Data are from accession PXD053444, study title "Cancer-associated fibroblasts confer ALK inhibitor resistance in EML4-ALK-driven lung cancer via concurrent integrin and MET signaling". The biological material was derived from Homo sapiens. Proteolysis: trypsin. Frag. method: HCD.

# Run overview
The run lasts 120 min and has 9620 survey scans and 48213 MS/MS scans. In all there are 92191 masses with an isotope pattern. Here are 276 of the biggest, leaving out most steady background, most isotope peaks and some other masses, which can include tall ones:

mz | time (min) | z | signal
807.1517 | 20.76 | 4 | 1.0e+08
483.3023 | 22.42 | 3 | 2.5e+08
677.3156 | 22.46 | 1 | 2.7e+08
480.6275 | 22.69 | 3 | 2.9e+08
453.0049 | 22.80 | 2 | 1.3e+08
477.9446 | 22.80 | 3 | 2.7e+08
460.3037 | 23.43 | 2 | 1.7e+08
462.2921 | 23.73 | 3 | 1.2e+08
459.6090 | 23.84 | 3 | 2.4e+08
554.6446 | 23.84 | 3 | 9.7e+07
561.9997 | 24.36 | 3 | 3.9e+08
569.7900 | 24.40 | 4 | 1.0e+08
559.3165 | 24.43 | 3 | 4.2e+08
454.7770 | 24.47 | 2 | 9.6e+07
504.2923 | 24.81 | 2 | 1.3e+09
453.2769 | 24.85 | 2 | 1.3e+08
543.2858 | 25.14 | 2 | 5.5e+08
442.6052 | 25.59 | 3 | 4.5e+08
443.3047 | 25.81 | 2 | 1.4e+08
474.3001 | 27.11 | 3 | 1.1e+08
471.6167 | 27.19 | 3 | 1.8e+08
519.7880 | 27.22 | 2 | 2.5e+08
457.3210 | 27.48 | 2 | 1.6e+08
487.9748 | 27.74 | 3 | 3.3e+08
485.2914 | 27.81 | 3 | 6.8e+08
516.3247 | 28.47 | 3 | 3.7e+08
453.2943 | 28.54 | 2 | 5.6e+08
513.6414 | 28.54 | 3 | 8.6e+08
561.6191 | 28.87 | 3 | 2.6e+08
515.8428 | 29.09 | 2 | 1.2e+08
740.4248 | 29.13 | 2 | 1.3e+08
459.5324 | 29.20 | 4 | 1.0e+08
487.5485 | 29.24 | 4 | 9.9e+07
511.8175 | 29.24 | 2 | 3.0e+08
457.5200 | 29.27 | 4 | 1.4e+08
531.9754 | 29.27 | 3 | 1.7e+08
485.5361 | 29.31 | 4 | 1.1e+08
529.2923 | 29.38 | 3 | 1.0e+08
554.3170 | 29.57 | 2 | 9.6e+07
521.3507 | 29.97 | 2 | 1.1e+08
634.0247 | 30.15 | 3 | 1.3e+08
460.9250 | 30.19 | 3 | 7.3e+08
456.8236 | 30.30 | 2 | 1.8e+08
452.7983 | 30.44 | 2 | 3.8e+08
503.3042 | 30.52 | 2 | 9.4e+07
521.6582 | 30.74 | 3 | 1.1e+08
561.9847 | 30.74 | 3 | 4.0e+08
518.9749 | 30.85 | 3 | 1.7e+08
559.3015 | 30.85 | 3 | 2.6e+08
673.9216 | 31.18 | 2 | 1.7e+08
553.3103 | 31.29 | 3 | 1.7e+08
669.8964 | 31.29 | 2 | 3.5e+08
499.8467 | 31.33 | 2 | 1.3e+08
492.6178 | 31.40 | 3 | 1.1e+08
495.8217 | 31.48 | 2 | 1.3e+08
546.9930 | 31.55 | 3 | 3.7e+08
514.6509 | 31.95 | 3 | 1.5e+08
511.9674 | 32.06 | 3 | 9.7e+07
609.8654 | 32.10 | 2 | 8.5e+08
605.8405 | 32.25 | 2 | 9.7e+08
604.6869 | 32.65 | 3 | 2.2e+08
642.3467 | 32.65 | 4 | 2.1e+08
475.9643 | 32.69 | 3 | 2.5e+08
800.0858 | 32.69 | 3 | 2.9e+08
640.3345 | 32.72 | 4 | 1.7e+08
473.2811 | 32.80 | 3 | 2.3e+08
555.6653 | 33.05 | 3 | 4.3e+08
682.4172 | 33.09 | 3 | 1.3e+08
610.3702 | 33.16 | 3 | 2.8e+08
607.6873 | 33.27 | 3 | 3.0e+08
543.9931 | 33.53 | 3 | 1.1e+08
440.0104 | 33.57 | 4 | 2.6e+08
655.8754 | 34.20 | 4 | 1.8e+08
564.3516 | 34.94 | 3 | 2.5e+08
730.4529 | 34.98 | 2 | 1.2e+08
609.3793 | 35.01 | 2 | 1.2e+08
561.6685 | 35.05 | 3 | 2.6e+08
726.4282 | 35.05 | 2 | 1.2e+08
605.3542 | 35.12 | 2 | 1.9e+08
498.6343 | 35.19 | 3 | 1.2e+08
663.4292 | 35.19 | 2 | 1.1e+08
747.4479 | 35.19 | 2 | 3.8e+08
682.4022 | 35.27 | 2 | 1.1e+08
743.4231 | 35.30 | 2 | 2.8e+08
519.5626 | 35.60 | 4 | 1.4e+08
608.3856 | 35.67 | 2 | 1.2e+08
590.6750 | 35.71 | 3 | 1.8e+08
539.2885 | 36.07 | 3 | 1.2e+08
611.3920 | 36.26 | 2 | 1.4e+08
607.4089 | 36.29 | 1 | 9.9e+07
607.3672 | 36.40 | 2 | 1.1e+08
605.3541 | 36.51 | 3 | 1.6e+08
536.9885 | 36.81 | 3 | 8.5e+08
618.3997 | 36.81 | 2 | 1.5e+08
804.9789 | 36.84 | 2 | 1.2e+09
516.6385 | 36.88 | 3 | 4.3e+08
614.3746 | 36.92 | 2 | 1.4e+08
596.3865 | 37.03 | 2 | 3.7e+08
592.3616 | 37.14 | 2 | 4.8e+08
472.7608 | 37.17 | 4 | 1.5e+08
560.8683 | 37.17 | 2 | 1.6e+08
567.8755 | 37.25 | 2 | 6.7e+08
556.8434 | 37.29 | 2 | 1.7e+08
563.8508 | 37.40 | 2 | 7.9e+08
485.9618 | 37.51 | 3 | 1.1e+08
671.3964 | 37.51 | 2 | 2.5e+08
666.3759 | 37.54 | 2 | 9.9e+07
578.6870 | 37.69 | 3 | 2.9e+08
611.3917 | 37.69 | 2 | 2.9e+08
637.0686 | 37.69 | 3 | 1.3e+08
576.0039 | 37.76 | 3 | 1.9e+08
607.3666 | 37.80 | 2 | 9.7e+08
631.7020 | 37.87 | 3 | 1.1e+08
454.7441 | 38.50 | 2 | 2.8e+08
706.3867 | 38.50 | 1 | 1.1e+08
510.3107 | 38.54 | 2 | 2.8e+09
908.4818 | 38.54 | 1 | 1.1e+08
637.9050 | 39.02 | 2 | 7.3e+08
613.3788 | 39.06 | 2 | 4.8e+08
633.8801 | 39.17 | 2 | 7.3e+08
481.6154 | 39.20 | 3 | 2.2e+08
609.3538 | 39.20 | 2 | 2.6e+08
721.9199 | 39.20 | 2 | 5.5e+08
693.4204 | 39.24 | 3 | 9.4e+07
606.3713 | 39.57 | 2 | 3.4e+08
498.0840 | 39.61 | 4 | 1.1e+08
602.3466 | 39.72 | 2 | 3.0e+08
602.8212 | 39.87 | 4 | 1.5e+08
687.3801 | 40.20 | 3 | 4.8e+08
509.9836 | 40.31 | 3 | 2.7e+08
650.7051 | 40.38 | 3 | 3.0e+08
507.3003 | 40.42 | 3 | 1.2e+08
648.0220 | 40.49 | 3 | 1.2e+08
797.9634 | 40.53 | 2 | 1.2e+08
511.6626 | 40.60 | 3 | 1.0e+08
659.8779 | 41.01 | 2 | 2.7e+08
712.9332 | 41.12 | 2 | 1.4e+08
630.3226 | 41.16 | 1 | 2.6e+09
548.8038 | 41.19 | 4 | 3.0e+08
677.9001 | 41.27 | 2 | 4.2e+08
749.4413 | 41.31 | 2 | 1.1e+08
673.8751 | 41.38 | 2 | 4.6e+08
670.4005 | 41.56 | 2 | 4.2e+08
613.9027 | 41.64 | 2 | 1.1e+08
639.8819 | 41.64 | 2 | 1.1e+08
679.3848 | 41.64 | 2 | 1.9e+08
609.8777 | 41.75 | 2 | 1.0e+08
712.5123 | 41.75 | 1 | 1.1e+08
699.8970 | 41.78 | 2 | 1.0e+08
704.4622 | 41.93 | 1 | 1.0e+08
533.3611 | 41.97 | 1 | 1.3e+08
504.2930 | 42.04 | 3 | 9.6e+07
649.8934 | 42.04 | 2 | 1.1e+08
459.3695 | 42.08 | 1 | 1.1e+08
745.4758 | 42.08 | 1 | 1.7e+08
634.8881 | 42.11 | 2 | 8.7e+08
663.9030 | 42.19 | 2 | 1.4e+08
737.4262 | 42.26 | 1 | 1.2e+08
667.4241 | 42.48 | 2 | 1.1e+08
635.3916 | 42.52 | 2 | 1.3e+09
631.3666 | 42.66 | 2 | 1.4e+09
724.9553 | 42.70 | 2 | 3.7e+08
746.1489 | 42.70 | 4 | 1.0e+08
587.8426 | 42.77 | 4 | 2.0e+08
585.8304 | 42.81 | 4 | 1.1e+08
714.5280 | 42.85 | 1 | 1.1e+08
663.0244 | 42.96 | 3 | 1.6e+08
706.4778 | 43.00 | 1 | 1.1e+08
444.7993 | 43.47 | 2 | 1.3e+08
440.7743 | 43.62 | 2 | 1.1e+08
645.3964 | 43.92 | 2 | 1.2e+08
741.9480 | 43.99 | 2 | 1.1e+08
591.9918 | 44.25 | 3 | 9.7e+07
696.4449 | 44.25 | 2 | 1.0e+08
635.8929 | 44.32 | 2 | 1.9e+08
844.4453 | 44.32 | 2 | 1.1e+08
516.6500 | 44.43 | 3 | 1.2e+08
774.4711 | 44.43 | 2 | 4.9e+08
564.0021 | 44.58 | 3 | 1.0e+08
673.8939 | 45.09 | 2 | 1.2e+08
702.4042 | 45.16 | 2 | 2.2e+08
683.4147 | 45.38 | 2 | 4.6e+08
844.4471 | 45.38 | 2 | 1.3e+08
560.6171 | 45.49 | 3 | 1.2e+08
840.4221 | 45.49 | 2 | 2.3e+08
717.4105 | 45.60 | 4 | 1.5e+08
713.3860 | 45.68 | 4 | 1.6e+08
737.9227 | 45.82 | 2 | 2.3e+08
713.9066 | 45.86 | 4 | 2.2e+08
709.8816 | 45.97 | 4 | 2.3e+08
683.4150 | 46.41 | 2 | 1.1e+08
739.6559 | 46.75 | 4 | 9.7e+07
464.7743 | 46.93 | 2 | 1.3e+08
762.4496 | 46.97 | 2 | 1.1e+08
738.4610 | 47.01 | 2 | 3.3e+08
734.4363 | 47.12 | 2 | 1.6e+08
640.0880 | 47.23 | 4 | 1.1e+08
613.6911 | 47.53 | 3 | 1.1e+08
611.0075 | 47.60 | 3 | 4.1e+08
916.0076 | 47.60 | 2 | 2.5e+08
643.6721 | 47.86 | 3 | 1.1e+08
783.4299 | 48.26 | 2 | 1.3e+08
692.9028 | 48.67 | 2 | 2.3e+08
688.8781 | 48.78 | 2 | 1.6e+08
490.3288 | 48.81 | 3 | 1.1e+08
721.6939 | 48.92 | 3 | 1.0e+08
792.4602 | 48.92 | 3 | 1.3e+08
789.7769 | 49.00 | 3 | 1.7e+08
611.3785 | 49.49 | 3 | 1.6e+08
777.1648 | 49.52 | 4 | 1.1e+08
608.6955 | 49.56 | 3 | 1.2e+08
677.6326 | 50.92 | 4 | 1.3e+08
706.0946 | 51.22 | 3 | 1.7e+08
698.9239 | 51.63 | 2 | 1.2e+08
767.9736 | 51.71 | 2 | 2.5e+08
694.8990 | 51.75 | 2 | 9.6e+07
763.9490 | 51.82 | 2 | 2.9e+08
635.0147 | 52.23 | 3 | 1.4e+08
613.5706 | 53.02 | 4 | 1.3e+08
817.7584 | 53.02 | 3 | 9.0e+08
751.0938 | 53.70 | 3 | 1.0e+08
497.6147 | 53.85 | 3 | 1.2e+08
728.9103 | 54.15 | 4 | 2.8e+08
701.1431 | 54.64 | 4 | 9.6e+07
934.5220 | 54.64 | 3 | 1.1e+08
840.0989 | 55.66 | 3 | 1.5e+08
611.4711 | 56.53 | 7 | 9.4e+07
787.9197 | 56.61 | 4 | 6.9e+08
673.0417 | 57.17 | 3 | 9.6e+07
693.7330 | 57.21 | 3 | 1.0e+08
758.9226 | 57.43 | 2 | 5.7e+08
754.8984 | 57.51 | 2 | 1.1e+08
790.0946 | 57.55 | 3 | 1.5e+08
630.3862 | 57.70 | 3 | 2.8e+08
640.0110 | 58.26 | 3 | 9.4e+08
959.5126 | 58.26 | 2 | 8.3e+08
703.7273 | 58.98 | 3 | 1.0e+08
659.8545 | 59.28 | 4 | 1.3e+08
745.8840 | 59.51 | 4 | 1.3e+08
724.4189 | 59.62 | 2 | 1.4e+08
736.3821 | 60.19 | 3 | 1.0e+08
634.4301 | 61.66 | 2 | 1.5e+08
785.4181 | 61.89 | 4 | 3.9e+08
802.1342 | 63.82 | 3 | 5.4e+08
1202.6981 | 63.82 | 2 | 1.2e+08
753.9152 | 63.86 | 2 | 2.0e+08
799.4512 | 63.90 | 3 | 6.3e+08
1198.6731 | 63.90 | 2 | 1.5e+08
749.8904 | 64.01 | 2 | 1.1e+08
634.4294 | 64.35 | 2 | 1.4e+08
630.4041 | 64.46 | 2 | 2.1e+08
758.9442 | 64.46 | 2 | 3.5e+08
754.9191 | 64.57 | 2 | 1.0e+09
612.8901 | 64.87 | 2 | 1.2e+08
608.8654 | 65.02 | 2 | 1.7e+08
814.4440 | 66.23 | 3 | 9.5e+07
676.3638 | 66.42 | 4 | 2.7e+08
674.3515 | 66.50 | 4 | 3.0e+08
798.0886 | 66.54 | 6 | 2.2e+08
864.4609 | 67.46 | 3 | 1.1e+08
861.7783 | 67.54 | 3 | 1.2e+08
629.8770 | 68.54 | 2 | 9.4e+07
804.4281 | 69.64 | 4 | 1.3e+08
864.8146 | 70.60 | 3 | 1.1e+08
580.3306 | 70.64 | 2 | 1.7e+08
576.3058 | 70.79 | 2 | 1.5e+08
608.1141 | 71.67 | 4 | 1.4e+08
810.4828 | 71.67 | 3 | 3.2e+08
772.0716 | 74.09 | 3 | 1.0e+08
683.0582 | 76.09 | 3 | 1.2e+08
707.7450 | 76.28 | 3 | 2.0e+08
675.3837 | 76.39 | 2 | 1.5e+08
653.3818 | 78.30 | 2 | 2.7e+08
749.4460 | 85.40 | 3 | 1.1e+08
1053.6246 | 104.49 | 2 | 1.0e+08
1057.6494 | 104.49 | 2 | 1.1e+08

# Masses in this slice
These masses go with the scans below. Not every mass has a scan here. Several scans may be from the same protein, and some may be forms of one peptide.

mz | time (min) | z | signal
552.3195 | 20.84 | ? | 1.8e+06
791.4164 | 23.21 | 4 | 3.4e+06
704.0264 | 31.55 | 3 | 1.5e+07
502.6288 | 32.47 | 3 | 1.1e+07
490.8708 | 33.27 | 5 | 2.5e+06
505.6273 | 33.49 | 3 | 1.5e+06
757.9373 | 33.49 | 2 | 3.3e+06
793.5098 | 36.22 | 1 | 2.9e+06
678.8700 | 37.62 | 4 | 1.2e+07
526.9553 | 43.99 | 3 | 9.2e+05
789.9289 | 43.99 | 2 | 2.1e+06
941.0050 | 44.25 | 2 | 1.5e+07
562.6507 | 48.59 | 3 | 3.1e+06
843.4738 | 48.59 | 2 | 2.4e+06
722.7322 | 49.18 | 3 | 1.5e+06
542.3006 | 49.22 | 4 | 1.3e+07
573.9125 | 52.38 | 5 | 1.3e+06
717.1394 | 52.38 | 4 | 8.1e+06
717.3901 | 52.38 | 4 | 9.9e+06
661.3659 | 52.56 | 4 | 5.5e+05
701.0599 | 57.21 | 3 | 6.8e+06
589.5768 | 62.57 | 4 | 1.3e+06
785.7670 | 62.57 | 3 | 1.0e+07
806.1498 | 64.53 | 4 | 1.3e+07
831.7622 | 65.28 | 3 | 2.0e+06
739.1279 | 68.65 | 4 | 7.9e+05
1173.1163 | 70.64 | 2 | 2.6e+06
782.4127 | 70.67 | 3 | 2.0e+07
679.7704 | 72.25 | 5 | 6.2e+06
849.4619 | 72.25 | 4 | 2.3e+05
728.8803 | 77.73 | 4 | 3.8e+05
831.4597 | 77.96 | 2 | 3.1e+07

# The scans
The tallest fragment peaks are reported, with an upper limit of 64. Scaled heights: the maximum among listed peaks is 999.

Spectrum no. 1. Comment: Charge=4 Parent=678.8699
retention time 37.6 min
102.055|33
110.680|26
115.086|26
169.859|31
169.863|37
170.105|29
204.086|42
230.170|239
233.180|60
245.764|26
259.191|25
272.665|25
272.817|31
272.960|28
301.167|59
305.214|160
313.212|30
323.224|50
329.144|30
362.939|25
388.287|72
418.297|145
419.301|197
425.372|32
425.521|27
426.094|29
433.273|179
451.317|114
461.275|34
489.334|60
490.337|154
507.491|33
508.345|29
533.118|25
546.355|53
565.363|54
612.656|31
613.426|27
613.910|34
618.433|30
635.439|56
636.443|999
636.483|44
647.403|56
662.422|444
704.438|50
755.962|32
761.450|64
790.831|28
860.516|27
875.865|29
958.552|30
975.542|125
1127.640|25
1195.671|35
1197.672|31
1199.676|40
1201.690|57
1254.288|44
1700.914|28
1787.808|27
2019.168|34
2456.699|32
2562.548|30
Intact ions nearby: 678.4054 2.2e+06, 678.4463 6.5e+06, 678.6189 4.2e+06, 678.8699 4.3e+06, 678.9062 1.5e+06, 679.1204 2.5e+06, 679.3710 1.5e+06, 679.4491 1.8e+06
Peak annotations: immonium E (102.055), intact tag (305.214), b1+ (433.273), y1+ (451.317), y5++ (461.275), b2+ (546.355), y2+ (565.363), b3+ (647.403), b5+ (761.450), b6+ (860.516), b7+ (975.542)
Top hit: (tmtpro)-QLTGGVDVERNSTEAERNK(tmtpro) via the M+1 peak (prob. 0.98)
Protein: Eukaryotic translation initiation factor 4 gamma 3 (EIF4G3, O43432)

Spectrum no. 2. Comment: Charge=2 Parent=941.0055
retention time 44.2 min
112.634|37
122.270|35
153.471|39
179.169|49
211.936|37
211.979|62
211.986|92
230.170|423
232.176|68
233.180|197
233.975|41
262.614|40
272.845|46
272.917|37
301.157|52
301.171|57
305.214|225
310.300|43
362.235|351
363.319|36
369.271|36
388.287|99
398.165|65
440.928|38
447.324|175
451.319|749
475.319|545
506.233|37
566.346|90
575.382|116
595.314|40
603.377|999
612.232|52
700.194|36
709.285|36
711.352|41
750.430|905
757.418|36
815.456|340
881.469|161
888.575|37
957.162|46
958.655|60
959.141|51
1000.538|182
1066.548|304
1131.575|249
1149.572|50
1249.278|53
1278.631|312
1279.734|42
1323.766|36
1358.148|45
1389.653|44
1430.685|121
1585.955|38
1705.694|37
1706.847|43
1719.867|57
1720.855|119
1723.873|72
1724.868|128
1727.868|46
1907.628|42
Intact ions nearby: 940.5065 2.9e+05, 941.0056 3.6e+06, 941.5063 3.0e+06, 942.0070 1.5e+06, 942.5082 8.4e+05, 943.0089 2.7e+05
Peak annotations: -
Top hit: no confident match

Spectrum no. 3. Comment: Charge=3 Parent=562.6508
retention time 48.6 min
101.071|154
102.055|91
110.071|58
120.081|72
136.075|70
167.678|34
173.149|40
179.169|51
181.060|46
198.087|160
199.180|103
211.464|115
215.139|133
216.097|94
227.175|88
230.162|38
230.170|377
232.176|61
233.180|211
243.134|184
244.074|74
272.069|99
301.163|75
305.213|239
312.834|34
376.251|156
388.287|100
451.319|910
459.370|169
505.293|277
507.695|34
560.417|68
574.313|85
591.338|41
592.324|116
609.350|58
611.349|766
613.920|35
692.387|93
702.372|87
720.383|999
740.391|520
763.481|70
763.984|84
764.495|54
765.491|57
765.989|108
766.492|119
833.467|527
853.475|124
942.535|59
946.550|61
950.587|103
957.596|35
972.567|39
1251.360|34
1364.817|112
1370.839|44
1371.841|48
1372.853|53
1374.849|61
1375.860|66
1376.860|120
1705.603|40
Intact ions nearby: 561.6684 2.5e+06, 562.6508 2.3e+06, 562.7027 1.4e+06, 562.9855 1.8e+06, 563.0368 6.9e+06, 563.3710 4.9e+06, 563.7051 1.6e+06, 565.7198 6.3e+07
Peak annotations: immonium Q (101.071), immonium E (102.055), int(SQ-H2O) (198.087), int(LL-CO) (199.180), int(LE-CO) (215.139), int(SQ) (216.097), int(LL) (227.175), int(LE) (243.134), intact tag (305.213), b1+ (376.251), y1+ (451.319), b2+ (505.293), b3-H2O+ (574.313), b3+ (592.324), y2+ (611.349), a4+ (692.387), b4-H2O+ (702.372), b4+ (720.383), y3+ (740.391), b5+ (833.467), y4+ (853.475), b6+ (946.550)
Top hit: (tmtpro)-AESQLLEC(cam)K(tmtpro) (prob. 0.99)
Protein: Nucleoprotein TPR (TPR, P12270)

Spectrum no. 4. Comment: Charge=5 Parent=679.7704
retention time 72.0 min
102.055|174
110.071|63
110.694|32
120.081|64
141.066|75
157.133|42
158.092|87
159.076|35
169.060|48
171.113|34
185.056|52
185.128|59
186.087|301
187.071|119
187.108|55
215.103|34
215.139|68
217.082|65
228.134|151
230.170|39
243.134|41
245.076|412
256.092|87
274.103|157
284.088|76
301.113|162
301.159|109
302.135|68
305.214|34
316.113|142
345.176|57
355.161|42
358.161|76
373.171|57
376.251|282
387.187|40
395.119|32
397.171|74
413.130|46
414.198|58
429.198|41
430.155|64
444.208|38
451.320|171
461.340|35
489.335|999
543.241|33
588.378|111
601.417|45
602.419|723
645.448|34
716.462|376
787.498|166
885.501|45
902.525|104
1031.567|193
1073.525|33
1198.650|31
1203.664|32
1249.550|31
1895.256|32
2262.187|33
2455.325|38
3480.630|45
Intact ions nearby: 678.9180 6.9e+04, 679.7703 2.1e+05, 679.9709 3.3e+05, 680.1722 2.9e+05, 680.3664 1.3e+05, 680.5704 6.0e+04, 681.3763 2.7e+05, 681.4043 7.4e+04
Peak annotations: immonium E (102.055), immonium H (110.071), int(AS-H2O) (141.066), int(LA-CO) (157.133), int(NA-CO) (158.092), int(AS) (159.076), int(VA) (171.113), int(LA) (185.128), int(NA) (186.087), int(AD) (187.071), int(DV-CO) (187.108), int(DV) (215.103), int(EL-CO) (215.139), int(DE-CO) (217.082), int(IN) (228.134), int(EL) (243.134), int(DE) (245.076), int(ASD-H2O) (256.092), int(ASD) (274.103), int(NAD) (301.113), int(SDV) (302.135), intact tag (305.214), int(ADE) (316.113), int(DEL) (358.161), int(ASDV) (373.171), b1+ (376.251), int(LASD) (387.187), int(INAD) (414.198), int(ADEL) (429.198), int(NADE) (430.155), y1+ (451.320), a2+ (461.340), b2+ (489.335), y2+ (588.378), b3+ (602.419), b4+ (716.462), b5+ (787.498), b6-NH3+ (885.501), b6+ (902.525), b7+ (1031.567)
Top hit: (tmtpro)-ALINADELASDVAGAEALLDRHQEHK(tmtpro) (prob. 0.90)
Protein: Spectrin alpha chain, non-erythrocytic 1 (SPTAN1, Q13813)

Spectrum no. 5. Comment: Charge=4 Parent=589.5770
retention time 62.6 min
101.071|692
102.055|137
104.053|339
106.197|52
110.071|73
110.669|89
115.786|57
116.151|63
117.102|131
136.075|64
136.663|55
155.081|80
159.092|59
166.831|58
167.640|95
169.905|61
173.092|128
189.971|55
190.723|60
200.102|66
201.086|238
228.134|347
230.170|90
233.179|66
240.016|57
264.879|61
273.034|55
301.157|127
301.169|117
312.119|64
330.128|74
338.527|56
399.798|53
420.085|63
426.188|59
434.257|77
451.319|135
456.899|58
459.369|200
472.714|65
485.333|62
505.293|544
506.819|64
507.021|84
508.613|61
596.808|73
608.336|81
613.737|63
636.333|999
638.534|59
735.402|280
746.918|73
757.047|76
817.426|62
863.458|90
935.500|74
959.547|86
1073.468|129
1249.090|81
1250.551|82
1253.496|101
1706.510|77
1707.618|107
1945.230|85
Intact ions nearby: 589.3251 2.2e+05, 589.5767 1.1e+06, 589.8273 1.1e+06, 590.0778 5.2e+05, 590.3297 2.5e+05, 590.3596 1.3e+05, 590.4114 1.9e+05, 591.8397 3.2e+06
Peak annotations: immonium Q (101.071), immonium E (102.055), immonium M (104.053), int(AEE-H2O) (312.119), int(AEE) (330.128), b1+ (434.257), y1+ (451.319), b2+ (505.293), a3+ (608.336), b3+ (636.333), b4+ (735.402), y11++ (746.918), b5+ (863.458)
Top hit: (tmtpro)-EAMVQAEEAAAEITRK(tmtpro) (prob. 0.90)
Protein: Nucleolar protein 56 (NOP56, O00567)

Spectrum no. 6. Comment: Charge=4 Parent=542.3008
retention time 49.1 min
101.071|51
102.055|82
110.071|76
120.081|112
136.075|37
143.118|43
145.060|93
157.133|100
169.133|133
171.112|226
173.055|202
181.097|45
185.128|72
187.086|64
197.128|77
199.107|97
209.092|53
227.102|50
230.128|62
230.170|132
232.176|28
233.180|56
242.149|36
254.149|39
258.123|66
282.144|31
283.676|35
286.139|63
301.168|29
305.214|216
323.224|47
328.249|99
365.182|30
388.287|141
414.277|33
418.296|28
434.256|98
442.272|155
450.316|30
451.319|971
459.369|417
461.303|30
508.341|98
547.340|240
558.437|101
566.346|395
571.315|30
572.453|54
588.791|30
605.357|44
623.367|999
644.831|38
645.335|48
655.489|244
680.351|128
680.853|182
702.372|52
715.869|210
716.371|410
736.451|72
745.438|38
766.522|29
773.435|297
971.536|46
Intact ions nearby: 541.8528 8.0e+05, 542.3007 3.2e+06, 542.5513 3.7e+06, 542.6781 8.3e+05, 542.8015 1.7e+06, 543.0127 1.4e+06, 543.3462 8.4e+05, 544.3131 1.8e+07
Peak annotations: immonium E (102.055), immonium H (110.071), immonium F (120.081), int(ALG) (242.149), y2++ (283.676), int(LGD) (286.139), intact tag (305.214), a1+ (414.277), b1+ (442.272), y1+ (451.319), y2+ (566.346), b2+ (571.315), y3-H2O+ (605.357), y3+ (623.367), b8++ (644.831), b8++ 13C (645.335), b9++ (680.351), b9++ 13C (680.853), b10++ (715.869), y4+ (736.451)
Top hit: (tmtpro)-HEGFERDLAALGDK(tmtpro) (prob. 0.99)
Protein: Spectrin alpha chain, non-erythrocytic 1 (SPTAN1, Q13813)

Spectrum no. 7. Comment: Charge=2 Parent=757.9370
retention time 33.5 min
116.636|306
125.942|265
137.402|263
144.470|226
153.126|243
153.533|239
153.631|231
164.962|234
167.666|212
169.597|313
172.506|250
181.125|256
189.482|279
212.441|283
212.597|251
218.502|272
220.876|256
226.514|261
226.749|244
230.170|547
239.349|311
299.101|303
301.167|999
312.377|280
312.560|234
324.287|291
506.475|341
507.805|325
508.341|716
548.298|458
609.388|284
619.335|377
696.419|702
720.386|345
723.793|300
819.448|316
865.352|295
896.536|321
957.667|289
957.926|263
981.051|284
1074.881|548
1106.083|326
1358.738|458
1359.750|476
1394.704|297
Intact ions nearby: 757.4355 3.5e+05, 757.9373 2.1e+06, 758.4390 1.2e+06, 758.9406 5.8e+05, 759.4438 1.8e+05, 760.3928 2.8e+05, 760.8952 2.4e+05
Peak annotations: y2+ (508.341), b2+ (548.298), y3+ (609.388), b3+ (619.335), y4+ (696.419), b4+ (720.386), b5+ (819.448), y6+ (896.536)
Top hit: (tmtpro)-NEATVSTGK(tmtpro) (prob. 0.99)
Protein: HBS1-like protein (HBS1L, Q9Y450)

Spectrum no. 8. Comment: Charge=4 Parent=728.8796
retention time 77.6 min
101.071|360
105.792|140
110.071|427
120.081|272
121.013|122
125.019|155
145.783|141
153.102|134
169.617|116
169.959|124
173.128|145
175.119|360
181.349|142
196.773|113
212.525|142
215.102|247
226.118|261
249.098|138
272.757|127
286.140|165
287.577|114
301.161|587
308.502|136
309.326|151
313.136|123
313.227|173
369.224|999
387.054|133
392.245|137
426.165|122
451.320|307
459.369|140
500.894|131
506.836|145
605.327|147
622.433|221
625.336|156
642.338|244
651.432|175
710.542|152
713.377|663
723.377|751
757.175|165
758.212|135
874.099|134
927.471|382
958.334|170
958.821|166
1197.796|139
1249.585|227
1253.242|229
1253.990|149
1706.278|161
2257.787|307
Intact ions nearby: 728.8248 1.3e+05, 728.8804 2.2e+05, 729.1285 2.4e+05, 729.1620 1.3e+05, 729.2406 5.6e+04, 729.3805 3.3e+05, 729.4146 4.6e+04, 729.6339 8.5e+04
Peak annotations: immonium Q (101.071), immonium H (110.071), y1+ (175.119), int(AVD) (286.140), y3+ (369.224), b1+ (392.245), b3+ (642.338), b4+ (713.377), y6+ (723.377), b6+ (927.471)
Top hit: (tmtpro)-SYSAVDVLQTLEHVDLDPQEPPR (prob. 0.90)
Protein: Malonyl-CoA-acyl carrier protein transacylase, mitochondrial (MCAT, Q8IVS2)

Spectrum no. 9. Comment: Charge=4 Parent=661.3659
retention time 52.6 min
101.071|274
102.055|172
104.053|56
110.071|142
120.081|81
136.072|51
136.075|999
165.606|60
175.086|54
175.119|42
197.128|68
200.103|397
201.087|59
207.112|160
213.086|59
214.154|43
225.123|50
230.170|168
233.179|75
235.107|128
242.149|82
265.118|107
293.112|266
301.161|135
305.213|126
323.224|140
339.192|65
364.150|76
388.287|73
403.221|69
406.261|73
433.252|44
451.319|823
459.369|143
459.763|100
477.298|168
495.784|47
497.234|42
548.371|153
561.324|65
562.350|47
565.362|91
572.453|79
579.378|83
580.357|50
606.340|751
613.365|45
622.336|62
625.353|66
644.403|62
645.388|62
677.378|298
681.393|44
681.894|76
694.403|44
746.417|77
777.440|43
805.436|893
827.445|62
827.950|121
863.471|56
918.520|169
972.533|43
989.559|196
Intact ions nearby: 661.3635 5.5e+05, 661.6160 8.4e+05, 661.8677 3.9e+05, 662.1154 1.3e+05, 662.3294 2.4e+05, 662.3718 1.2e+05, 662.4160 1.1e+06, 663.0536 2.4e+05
Peak annotations: immonium Q (101.071), immonium E (102.055), immonium Y (136.075), int(AQ) (200.103), int(AE) (201.087), int(AY-CO) (207.112), int(QL-CO) (214.154), int(AY) (235.107), int(QL) (242.149), int(YE-CO) (265.118), int(YE) (293.112), intact tag (305.213), int(AYE) (364.150), b1+ (406.261), y1+ (451.319), b2+ (477.298), y2-NH3+ (562.350), y2+ (579.378), b3+ (606.340), b4+ (677.378), y9++ (681.393), a5+ (777.440), b5+ (805.436), y11++ (827.445), y11++ 13C (827.950), b6+ (918.520), b7-NH3+ (972.533), b7+ (989.559)
Top hit: (tmtpro)-TAEAQLAYELQGAREQQK(tmtpro) (prob. 0.99)
Protein: Flotillin-2 (FLOT2, Q14254)

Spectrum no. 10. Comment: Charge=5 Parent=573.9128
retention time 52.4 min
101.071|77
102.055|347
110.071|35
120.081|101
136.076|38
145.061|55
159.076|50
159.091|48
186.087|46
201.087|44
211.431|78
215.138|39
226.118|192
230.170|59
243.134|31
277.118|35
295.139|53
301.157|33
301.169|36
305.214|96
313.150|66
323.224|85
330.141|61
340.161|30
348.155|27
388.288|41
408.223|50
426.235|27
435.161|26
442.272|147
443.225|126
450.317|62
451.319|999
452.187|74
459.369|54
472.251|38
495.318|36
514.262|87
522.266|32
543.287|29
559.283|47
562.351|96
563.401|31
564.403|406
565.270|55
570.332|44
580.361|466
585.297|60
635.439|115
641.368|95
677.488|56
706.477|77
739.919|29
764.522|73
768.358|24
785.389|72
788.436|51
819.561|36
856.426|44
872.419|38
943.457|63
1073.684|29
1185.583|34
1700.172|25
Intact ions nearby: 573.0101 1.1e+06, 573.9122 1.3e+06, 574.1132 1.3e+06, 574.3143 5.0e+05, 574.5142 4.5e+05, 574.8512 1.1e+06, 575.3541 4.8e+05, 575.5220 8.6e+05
Peak annotations: immonium Q (101.071), immonium E (102.055), immonium H (110.071), immonium F (120.081), intact tag (305.214), int(NQS) (330.141), int(AFE) (348.155), b1+ (442.272), y1+ (451.319), int(SRID) (472.251), b7++ (559.283), y2-H2O+ (562.351), b2+ (570.332), y2+ (580.361), b3+ (641.368), b4+ (788.436)
Top hit: (tmtpro)-HQAFEAELSANQSRIDALEK(tmtpro) (prob. 0.90)
Protein: Spectrin alpha chain, non-erythrocytic 1 (SPTAN1, Q13813)

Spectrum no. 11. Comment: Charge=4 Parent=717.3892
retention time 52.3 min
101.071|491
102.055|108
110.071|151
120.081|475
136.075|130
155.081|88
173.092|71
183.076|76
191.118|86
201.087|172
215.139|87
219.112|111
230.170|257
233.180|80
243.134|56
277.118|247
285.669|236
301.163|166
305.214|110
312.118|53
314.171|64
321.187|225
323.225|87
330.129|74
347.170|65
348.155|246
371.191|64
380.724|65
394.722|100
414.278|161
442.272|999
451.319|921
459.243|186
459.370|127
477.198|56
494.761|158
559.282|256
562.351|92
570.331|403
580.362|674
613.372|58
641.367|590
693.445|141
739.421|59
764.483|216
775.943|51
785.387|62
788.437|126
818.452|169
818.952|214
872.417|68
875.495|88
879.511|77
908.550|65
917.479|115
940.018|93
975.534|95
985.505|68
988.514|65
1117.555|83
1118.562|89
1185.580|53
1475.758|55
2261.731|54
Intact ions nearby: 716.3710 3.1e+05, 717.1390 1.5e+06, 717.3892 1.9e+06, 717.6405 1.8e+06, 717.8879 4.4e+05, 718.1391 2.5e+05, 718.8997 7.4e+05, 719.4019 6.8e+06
Peak annotations: immonium Q (101.071), immonium E (102.055), immonium H (110.071), immonium F (120.081), int(EA-CO) (173.092), int(EA-H2O) (183.076), int(AF-CO) (191.118), int(EA) (201.087), int(EL-CO) (215.139), int(AF) (219.112), int(EL) (243.134), int(FE) (277.118), b2++ (285.669), intact tag (305.214), int(EAE-H2O) (312.118), int(AEL) (314.171), b3++ (321.187), int(EAE) (330.129), int(QAF) (347.170), int(AFE) (348.155), b4++ (394.722), a1+ (414.278), b1+ (442.272), y1+ (451.319), b5++ (459.243), int(FEAE) (477.198), b6++ (494.761), b7++ (559.282), y2-H2O+ (562.351), b2+ (570.331), y2+ (580.362), a3+ (613.372), b3+ (641.367), y3+ (693.445), y10++ (739.421), y4+ (764.483), b4+ (788.437), y12++ (818.452), y12++ 13C (818.952), y5+ (879.511), b5+ (917.479), b15-NH3++ (985.505), b6+ (988.514), b7+ (1117.555), b7+ 13C (1118.562)
Top hit: (tmtpro)-HQAFEAELSANQSRIDALEK(tmtpro) via the M+1 peak (prob. 0.98)
Protein: Spectrin alpha chain, non-erythrocytic 1 (SPTAN1, Q13813)

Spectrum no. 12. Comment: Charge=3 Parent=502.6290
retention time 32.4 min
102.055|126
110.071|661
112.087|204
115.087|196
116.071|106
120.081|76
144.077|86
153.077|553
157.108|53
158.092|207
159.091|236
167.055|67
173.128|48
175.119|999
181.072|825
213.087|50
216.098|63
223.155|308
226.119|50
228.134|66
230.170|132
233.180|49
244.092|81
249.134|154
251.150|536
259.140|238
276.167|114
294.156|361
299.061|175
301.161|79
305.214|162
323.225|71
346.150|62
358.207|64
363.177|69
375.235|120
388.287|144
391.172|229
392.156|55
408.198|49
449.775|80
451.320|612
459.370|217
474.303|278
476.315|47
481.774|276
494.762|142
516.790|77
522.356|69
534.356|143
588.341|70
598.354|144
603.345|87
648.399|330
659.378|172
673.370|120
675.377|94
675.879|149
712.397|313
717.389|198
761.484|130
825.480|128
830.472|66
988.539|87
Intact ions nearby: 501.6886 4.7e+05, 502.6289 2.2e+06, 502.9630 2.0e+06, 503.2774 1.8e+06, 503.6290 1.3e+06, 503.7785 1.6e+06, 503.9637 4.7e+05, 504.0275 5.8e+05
Peak annotations: immonium E (102.055), immonium R-NH3 (112.087), y1-H2O+ (157.108), y1-NH3+ (158.092), y1+ (175.119), y2-NH3+ (259.140), y2+ (276.167), intact tag (305.214), y3-NH3+ (358.207), y3+ (375.235), y4+ (474.303), b7++ (516.790), b3-NH3+ (588.341), y5+ (603.345), b4-NH3+ (659.378), y6+ (717.389), y7+ (830.472), y9+ (988.539)
Top hit: (tmtpro)-GRSAINEVVTR (prob. 0.99)
Protein: Large ribosomal subunit protein eL31 (RPL31, P62899)

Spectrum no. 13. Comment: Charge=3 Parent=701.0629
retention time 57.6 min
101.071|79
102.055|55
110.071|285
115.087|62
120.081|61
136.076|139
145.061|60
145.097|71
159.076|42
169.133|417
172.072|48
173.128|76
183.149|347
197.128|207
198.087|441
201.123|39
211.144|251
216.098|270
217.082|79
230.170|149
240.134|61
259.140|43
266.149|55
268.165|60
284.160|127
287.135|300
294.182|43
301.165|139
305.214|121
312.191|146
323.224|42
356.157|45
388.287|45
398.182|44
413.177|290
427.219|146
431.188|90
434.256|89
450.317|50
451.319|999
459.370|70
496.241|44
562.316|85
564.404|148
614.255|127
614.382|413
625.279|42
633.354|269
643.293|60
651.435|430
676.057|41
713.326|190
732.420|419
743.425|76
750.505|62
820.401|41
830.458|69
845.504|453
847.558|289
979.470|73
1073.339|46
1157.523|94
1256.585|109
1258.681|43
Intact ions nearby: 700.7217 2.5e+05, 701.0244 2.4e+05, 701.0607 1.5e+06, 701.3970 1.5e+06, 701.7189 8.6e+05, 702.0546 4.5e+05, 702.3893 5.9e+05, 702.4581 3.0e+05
Peak annotations: immonium Q (101.071), immonium E (102.055), immonium Y (136.076), int(PLT-H2O) (294.182), intact tag (305.214), int(PLT) (312.191), int(PLTD) (427.219), b1+ (434.256), y1+ (451.319), b2+ (562.316), y2+ (614.382), b3+ (633.354), int(PLTDSE) (643.293), b4+ (732.420), y3+ (743.425), y4+ (830.458), b5+ (845.504)
Top hit: (tmtpro)-EQAVIPLTDSEYK(tmtpro) (prob. 0.99)
Protein: OTU domain-containing protein 7B (OTUD7B, Q6GQQ9)

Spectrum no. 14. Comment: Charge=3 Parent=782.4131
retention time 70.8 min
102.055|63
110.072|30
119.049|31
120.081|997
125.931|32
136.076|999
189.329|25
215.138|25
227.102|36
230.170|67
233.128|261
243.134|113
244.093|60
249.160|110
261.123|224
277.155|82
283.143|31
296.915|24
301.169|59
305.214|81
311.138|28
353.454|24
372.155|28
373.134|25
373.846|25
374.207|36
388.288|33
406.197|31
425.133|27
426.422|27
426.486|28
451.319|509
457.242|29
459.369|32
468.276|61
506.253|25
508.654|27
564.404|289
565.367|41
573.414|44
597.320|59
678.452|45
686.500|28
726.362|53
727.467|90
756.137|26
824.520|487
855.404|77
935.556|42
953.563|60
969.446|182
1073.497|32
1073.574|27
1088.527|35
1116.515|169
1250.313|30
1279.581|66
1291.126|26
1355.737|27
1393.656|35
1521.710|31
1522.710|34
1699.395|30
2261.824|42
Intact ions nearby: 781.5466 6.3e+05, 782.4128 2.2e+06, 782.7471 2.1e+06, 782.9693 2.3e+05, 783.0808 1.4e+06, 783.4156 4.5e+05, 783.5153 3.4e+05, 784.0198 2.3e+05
Peak annotations: immonium E (102.055), immonium F (120.081), immonium Y (136.076), int(LE-CO) (215.138), int(EP) (227.102), int(PY-CO) (233.128), int(LE) (243.134), int(EN) (244.093), int(YL-CO) (249.160), int(PY) (261.123), int(YL) (277.155), int(FY-CO) (283.143), intact tag (305.214), int(FY) (311.138), int(EEN) (373.134), int(PYL) (374.207), int(YLE) (406.197), y1+ (451.319), b1+ (468.276), y2+ (564.404), b2+ (597.320), b3+ (726.362), y3+ (727.467), y4+ (824.520), b4+ (855.404), y5-H2O+ (935.556), y5+ (953.563), b5+ (969.446), a6+ (1088.527), b6+ (1116.515), b7+ (1279.581), b9+ (1521.710), b9+ 13C (1522.710)
Top hit: (tmtpro)-YEEENFYLEPYLK(tmtpro) (prob. 0.99)
Protein: Cytochrome b-c1 complex subunit 7 (UQCRB, P14927)

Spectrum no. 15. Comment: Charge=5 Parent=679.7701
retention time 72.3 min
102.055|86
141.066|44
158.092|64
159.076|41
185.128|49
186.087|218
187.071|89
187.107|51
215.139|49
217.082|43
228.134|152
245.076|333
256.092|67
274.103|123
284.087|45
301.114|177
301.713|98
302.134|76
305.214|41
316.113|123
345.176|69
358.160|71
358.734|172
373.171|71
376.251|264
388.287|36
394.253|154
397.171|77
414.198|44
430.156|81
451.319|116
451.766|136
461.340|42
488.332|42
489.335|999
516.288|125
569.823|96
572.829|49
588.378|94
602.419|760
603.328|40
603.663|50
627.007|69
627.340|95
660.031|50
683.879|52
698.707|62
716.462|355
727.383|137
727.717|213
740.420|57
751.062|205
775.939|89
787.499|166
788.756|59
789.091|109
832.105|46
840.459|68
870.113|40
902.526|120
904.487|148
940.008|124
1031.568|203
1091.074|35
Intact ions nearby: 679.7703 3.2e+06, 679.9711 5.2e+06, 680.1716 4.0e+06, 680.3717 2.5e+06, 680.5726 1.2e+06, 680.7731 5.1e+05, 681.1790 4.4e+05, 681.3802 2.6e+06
Same precursor as scan 4 and at about the same time. Shared peaks include scan 4's b2+, b3+, b4+, b5+, b6+, b7+, y1+ and y2+.
Peak annotations: immonium E (102.055), int(AS-H2O) (141.066), int(NA-CO) (158.092), int(AS) (159.076), int(LA) (185.128), int(NA) (186.087), int(AD) (187.071), int(DE-CO) (217.082), int(IN) (228.134), int(DE) (245.076), int(ASD-H2O) (256.092), int(ASD) (274.103), int(NAD) (301.114), int(SDV) (302.134), intact tag (305.214), int(ADE) (316.113), int(DEL) (358.160), int(ASDV) (373.171), b1+ (376.251), int(INAD) (414.198), int(NADE) (430.156), y1+ (451.319), a2+ (461.340), b2+ (489.335), y6++ (569.823), y2+ (588.378), b3+ (602.419), y13+++ (603.328), y13+++ 13C (603.663), y14+++ (627.007), y7++ (627.340), y15+++ (660.031), y8++ (683.879), b4+ (716.462), y17+++ (727.383), y17+++ 13C (727.717), y9++ (740.420), y18+++ (751.062), y10++ (775.939), b5+ (787.499), y19+++ (788.756), y19+++ 13C (789.091), y11++ (840.459), y21+++ (870.113), b6+ (902.526), y13++ (904.487), y14++ (940.008), b7+ (1031.568)
Top hit: (tmtpro)-ALINADELASDVAGAEALLDRHQEHK(tmtpro) (prob. 0.99)
Protein: Spectrin alpha chain, non-erythrocytic 1 (SPTAN1, Q13813)

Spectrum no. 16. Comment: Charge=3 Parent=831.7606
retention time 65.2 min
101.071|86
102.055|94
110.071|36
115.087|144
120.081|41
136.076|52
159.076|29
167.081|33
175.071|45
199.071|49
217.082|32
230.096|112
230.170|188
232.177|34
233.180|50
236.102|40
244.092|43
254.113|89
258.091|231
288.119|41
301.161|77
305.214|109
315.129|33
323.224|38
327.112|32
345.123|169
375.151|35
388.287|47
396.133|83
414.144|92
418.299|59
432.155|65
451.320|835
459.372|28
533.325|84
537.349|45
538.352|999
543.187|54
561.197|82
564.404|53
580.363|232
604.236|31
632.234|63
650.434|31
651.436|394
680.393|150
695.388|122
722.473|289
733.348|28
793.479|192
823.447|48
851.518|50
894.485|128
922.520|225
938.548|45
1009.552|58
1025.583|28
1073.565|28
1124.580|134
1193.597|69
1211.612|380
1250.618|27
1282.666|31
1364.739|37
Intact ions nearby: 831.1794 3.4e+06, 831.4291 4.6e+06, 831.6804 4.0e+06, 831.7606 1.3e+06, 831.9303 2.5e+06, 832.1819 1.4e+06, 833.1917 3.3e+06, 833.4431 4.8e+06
Peak annotations: immonium E (102.055), immonium F (120.081), int(SS) (175.071), int(ES-H2O) (199.071), int(ES) (217.082), int(PC(cam)-CO) (230.096), int(PC(cam)) (258.091), int(SEA) (288.119), intact tag (305.214), int(SPC(cam)-H2O) (327.112), int(SPC(cam)) (345.123), int(SSEA) (375.151), b1+ (418.299), int(SPC(cam)S) (432.155), y1+ (451.320), b2+ (533.325), y2+ (538.352), int(PC(cam)SSE) (561.197), int(PC(cam)SSEA) (632.234), y3+ (651.436), b3+ (680.393), y4+ (722.473), b4+ (793.479), y5+ (851.518), b5+ (922.520), y6+ (938.548), b6+ (1009.552), y7+ (1025.583), b7+ (1124.580), b8-H2O+ (1193.597), b8+ (1211.612), y9+ (1282.666)
Top hit: (tmtpro)-LDFIESDSPC(cam)SSEALSK(tmtpro) (prob. 0.99)
Protein: Eukaryotic translation initiation factor 4 gamma 3 (EIF4G3, O43432)

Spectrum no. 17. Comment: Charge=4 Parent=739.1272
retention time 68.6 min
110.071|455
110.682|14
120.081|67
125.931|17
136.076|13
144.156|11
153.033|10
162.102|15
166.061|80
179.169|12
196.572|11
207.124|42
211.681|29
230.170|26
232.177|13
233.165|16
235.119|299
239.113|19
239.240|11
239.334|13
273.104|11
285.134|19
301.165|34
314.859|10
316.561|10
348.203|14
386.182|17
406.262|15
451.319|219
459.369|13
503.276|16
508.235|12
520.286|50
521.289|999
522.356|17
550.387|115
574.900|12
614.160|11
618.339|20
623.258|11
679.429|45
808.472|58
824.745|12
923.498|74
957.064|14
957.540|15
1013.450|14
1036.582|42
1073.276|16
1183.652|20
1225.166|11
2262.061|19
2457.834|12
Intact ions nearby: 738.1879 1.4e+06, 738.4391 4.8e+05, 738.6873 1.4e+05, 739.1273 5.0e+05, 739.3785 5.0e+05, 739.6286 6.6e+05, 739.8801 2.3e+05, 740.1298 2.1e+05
Peak annotations: immonium H (110.071), immonium F (120.081), int(PH-CO) (207.124), int(PH) (235.119), int(TH) (239.113), int(HF) (285.134), int(PHL) (348.203), int(THF) (386.182), b1+ (406.262), y1+ (451.319), b2-H2O+ (503.276), int(PHLC(cam)) (508.235), b2+ (521.289), y2+ (550.387), b3+ (618.339), int(PHLC(cam)D) (623.258), y3+ (679.429), y4+ (808.472), y5+ (923.498), y6+ (1036.582), y7+ (1183.652)
Top hit: (tmtpro)-TDPHLC(cam)DFLETHFLDEEVK(tmtpro) (prob. 0.99)
Protein: Ferritin light chain (FTL, P02792)

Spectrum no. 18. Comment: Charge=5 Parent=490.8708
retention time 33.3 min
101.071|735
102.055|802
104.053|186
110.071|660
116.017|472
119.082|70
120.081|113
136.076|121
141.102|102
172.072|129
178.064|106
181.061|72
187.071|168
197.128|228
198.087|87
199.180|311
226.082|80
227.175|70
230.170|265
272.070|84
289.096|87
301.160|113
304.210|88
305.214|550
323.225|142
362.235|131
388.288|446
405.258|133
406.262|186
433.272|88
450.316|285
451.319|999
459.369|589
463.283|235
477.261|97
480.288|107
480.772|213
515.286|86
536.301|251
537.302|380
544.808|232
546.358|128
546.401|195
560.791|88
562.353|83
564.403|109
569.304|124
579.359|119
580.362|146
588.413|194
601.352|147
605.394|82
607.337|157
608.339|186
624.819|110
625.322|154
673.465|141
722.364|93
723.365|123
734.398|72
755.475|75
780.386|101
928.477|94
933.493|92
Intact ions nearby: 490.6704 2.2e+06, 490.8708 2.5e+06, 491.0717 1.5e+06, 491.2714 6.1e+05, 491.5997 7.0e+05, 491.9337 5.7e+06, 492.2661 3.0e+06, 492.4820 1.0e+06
Peak annotations: immonium Q (101.071), immonium E (102.055), immonium H (110.071), y2++ (304.210), intact tag (305.214), b1+ (362.235), y1+ (451.319), b2+ (477.261), y5++ (480.288), b6++ (480.772), y6-NH3++ (536.301), y6++ (544.808), b7++ (560.791), y7++ (601.352), b8++ (624.819), b8++ 13C (625.322)
Top hit: (tmtpro)-GDRVVEC(cam)QLETHNRK(tmtpro) via the M+1 peak (prob. 0.99)
Protein: Serine/threonine-protein kinase WNK1 (WNK1, Q9H4A3)

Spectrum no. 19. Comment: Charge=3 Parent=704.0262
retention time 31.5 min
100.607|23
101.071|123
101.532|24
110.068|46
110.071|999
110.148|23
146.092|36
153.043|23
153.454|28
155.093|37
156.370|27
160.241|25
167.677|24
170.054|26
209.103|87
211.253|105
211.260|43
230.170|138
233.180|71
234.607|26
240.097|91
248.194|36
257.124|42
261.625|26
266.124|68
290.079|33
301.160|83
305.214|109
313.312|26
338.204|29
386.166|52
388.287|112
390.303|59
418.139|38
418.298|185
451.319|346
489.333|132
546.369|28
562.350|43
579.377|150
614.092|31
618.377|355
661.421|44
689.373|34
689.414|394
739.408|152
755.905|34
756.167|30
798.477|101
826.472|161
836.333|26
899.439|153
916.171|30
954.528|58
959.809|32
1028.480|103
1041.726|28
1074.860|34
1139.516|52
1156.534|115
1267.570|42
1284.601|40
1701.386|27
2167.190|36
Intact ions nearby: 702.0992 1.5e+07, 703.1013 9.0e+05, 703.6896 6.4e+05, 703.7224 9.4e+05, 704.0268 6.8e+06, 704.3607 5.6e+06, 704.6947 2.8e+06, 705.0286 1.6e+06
Peak annotations: immonium Q (101.071), immonium H (110.071), int(AH) (209.103), int(QQ) (257.124), int(HQ) (266.124), int(EC(cam)) (290.079), intact tag (305.214), int(QQE) (386.166), a1+ (390.303), int(QEC(cam)) (418.139), b1+ (418.298), y1+ (451.319), b2+ (489.333), y2-NH3+ (562.350), y2+ (579.377), b3+ (618.377), a4+ (661.421), b4+ (689.414), y3+ (739.408), a5+ (798.477), b5+ (826.472), y4+ (899.439), b6+ (954.528), y5+ (1028.480), y6-NH3+ (1139.516), y6+ (1156.534), y7-NH3+ (1267.570), y7+ (1284.601)
Top hit: (tmtpro)-LAEAHQQEC(cam)C(cam)QK(tmtpro) (prob. 0.99)
Protein: Sorting nexin-5 (SNX5, Q9Y5X3)

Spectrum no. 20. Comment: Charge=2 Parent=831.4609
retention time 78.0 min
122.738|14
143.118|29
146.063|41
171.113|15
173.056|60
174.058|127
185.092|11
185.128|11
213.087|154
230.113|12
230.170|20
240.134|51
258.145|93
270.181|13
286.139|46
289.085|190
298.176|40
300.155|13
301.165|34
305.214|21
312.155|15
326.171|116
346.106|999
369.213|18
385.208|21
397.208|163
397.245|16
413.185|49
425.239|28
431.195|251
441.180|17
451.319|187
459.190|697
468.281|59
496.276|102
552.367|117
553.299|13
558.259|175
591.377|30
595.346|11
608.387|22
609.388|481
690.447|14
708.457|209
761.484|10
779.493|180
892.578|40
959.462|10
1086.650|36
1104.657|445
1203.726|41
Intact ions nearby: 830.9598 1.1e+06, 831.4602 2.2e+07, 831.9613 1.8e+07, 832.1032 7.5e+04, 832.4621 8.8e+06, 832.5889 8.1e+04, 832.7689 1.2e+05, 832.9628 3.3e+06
Peak annotations: int(GI-CO) (143.118), a1+ (146.063), int(GI) (171.113), int(DG) (173.056), b1+ (174.058), int(PD-CO) (185.092), int(IA) (185.128), int(PD) (213.087), int(VGT-H2O) (240.134), int(VGT) (258.145), int(GIV) (270.181), int(DGI) (286.139), b2+ (289.085), int(DIA) (300.155), intact tag (305.214), int(VPD) (312.155), int(PDI) (326.171), b3+ (346.106), int(DGIV) (385.208), int(PDIA) (397.208), int(IVPD) (425.239), a4+ (431.195), b4-H2O+ (441.180), y1+ (451.319), b4+ (459.190), int(PDIAV) (496.276), y2+ (552.367), int(PDIAVG) (553.299), b5+ (558.259), y3-H2O+ (591.377), y3+ (609.388), y4-H2O+ (690.447), y4+ (708.457), y5-H2O+ (761.484), y5+ (779.493), y6+ (892.578), y8-H2O+ (1086.650), y8+ (1104.657), y9+ (1203.726)
Top hit: (ac)-MDGIVPDIAVGTK(tmtpro) (prob. 0.99)
Protein: Polypyrimidine tract-binding protein 1 (PTBP1, P26599)

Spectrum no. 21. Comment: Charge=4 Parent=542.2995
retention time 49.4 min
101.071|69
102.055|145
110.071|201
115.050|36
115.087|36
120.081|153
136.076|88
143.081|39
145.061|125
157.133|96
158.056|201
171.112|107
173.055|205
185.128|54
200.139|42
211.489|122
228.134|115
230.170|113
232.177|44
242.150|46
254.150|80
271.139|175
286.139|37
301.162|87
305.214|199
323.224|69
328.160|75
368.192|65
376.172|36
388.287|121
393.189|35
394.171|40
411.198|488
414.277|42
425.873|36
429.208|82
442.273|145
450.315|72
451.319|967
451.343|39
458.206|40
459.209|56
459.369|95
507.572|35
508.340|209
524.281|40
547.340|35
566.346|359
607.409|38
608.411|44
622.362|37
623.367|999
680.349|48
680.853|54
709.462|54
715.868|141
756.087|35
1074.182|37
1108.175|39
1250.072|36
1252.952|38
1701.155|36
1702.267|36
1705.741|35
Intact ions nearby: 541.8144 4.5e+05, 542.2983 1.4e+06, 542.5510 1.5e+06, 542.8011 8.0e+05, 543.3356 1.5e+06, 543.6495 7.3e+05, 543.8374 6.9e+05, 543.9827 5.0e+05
Same precursor as scan 6 and at about the same time. Recurring here: scan 6's b1+, b9++, b10++, y1+, y2+ and y3+.
Peak annotations: immonium E (102.055), immonium H (110.071), int(AA-CO) (115.087), immonium F (120.081), int(AA) (143.081), int(GD-CO) (145.061), int(LA-CO) (157.133), int(LG) (171.112), int(GD) (173.055), int(LA) (185.128), int(ALG) (242.150), int(LGD) (286.139), intact tag (305.214), a1+ (414.277), b1+ (442.273), y1+ (451.319), y2+ (566.346), y3+ (623.367), b9++ (680.349), b9++ 13C (680.853), b10++ (715.868)
Top hit: (tmtpro)-HEGFERDLAALGDK(tmtpro) (prob. 0.90)
Protein: Spectrin alpha chain, non-erythrocytic 1 (SPTAN1, Q13813)

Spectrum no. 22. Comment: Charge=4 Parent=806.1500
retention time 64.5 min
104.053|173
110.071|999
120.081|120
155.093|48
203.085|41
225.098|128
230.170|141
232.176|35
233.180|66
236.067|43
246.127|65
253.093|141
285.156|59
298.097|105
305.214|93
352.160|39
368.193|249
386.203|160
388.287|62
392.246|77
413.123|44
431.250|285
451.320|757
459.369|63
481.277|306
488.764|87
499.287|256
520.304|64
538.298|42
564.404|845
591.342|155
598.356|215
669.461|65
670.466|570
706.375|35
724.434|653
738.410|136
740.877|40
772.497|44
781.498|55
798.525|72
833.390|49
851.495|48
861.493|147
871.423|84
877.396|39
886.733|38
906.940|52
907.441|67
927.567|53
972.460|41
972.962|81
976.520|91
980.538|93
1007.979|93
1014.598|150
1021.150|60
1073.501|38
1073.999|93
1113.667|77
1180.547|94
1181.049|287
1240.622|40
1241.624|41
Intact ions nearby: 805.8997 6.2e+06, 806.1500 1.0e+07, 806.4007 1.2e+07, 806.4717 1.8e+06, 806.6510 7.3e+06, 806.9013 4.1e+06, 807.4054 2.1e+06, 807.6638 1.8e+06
Peak annotations: immonium M (104.053), immonium H (110.071), immonium F (120.081), int(AM) (203.085), int(DH-CO) (225.098), int(DH) (253.093), int(HC(cam)) (298.097), intact tag (305.214), int(VDH) (352.160), b1+ (392.246), int(DHC(cam)) (413.123), y4++ (431.250), y1+ (451.320), y5++ (488.764), b2+ (520.304), y6++ (538.298), y2+ (564.404), b3+ (591.342), y3+ (724.434), b4+ (738.410), b10-NH3++ (740.877), b5+ (851.495), y4+ (861.493), b12++ (871.423), b13++ (906.940), b13++ 13C (907.441), b14++ (972.460), b14++ 13C (972.962), y5+ (976.520), b6+ (980.538), b15++ (1007.979), b16++ (1073.501), b16++ 13C (1073.999), b18++ (1180.547), b18++ 13C (1181.049), b8+ (1240.622), b8+ 13C (1241.624)
Top hit: (tmtpro)-SQAFIEMETREDAMAMVDHC(cam)LK(tmtpro) via the M+1 peak (prob. 0.99)
Protein: Matrin-3 (MATR3, P43243)

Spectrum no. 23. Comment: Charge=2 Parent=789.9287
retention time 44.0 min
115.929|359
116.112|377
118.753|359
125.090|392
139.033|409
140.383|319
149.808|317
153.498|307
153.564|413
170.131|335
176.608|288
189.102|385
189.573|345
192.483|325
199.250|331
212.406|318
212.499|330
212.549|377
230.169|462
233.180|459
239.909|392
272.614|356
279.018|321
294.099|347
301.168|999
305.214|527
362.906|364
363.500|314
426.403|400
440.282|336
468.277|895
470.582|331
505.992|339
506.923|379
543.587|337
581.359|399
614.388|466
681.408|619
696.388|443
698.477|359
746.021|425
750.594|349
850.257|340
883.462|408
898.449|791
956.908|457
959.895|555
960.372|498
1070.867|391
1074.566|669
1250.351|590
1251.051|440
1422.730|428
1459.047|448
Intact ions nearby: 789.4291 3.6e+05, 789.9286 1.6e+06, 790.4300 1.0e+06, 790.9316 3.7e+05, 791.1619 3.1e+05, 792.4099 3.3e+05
Peak annotations: intact tag (305.214), a1+ (440.282), b1+ (468.277), b2+ (581.359), y3+ (681.408), b3+ (696.388), y5+ (883.462), b5+ (898.449)
Top hit: (tmtpro)-YLDSDTEK(tmtpro) (prob. 0.85)
Protein: Eukaryotic translation initiation factor 4 gamma 3 (EIF4G3, O43432)

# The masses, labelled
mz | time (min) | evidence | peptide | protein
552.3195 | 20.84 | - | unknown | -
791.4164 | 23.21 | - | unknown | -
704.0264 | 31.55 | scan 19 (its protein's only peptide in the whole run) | (tmtpro)-LAEAHQQEC(cam)C(cam)QK(tmtpro) | SNX5 (rests on one peptide)
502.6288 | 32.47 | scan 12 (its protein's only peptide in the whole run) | (tmtpro)-GRSAINEVVTR | RPL31 (rests on one peptide)
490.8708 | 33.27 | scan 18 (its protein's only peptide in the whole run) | (tmtpro)-GDRVVEC(cam)QLETHNRK(tmtpro) via the M+1 peak | WNK1 (rests on one peptide)
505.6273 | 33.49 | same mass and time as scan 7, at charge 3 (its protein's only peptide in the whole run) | (tmtpro)-NEATVSTGK(tmtpro) | HBS1L (rests on one peptide)
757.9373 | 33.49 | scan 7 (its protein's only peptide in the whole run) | (tmtpro)-NEATVSTGK(tmtpro) | HBS1L (rests on one peptide)
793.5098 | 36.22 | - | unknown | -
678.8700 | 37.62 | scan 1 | (tmtpro)-QLTGGVDVERNSTEAERNK(tmtpro) via the M+1 peak | EIF4G3
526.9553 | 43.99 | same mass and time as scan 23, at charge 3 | (tmtpro)-YLDSDTEK(tmtpro) | EIF4G3
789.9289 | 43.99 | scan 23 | (tmtpro)-YLDSDTEK(tmtpro) | EIF4G3
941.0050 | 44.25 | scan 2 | unknown | -
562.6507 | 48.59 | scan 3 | (tmtpro)-AESQLLEC(cam)K(tmtpro) | TPR
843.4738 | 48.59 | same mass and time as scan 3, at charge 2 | (tmtpro)-AESQLLEC(cam)K(tmtpro) | TPR
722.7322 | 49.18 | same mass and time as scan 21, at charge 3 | (tmtpro)-HEGFERDLAALGDK(tmtpro) | SPTAN1
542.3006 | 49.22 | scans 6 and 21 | (tmtpro)-HEGFERDLAALGDK(tmtpro) | SPTAN1
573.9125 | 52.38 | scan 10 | (tmtpro)-HQAFEAELSANQSRIDALEK(tmtpro) | SPTAN1
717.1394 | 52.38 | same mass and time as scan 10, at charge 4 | (tmtpro)-HQAFEAELSANQSRIDALEK(tmtpro) | SPTAN1
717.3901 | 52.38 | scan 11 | (tmtpro)-HQAFEAELSANQSRIDALEK(tmtpro) via the M+1 peak | SPTAN1
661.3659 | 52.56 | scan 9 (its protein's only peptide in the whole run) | (tmtpro)-TAEAQLAYELQGAREQQK(tmtpro) | FLOT2 (rests on one peptide)
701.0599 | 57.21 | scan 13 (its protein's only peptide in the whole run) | (tmtpro)-EQAVIPLTDSEYK(tmtpro) | OTUD7B (rests on one peptide)
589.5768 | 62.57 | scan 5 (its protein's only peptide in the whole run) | (tmtpro)-EAMVQAEEAAAEITRK(tmtpro) | NOP56 (rests on one peptide)
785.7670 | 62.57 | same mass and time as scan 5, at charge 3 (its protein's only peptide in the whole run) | (tmtpro)-EAMVQAEEAAAEITRK(tmtpro) | NOP56 (rests on one peptide)
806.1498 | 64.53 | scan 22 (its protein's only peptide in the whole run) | (tmtpro)-SQAFIEMETREDAMAMVDHC(cam)LK(tmtpro) via the M+1 peak | MATR3 (rests on one peptide)
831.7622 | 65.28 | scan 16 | (tmtpro)-LDFIESDSPC(cam)SSEALSK(tmtpro) | EIF4G3
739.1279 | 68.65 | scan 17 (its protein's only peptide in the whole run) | (tmtpro)-TDPHLC(cam)DFLETHFLDEEVK(tmtpro) | FTL (rests on one peptide)
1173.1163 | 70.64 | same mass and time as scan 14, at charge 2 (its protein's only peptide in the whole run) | (tmtpro)-YEEENFYLEPYLK(tmtpro) | UQCRB (rests on one peptide)
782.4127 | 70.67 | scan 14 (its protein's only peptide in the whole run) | (tmtpro)-YEEENFYLEPYLK(tmtpro) | UQCRB (rests on one peptide)
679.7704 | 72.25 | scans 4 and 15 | (tmtpro)-ALINADELASDVAGAEALLDRHQEHK(tmtpro) | SPTAN1
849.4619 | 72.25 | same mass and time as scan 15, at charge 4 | (tmtpro)-ALINADELASDVAGAEALLDRHQEHK(tmtpro) | SPTAN1
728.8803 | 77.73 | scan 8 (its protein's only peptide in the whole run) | (tmtpro)-SYSAVDVLQTLEHVDLDPQEPPR | MCAT (rests on one peptide)
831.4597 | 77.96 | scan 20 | (ac)-MDGIVPDIAVGTK(tmtpro) | PTBP1

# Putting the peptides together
- Scans 1, 16 and 23: 3 peptides of Eukaryotic translation initiation factor 4 gamma 3 (EIF4G3, O43432). These scans cover residues 1179-1197, 1402-1418 and 1499-1506 of its 1585 residues.
- Scans 4, 6, 10, 11, 15 and 21: 3 peptides of Spectrin alpha chain, non-erythrocytic 1 (SPTAN1, Q13813). These scans cover residues 382-407, 614-633 and 1275-1288 of its 2472 residues.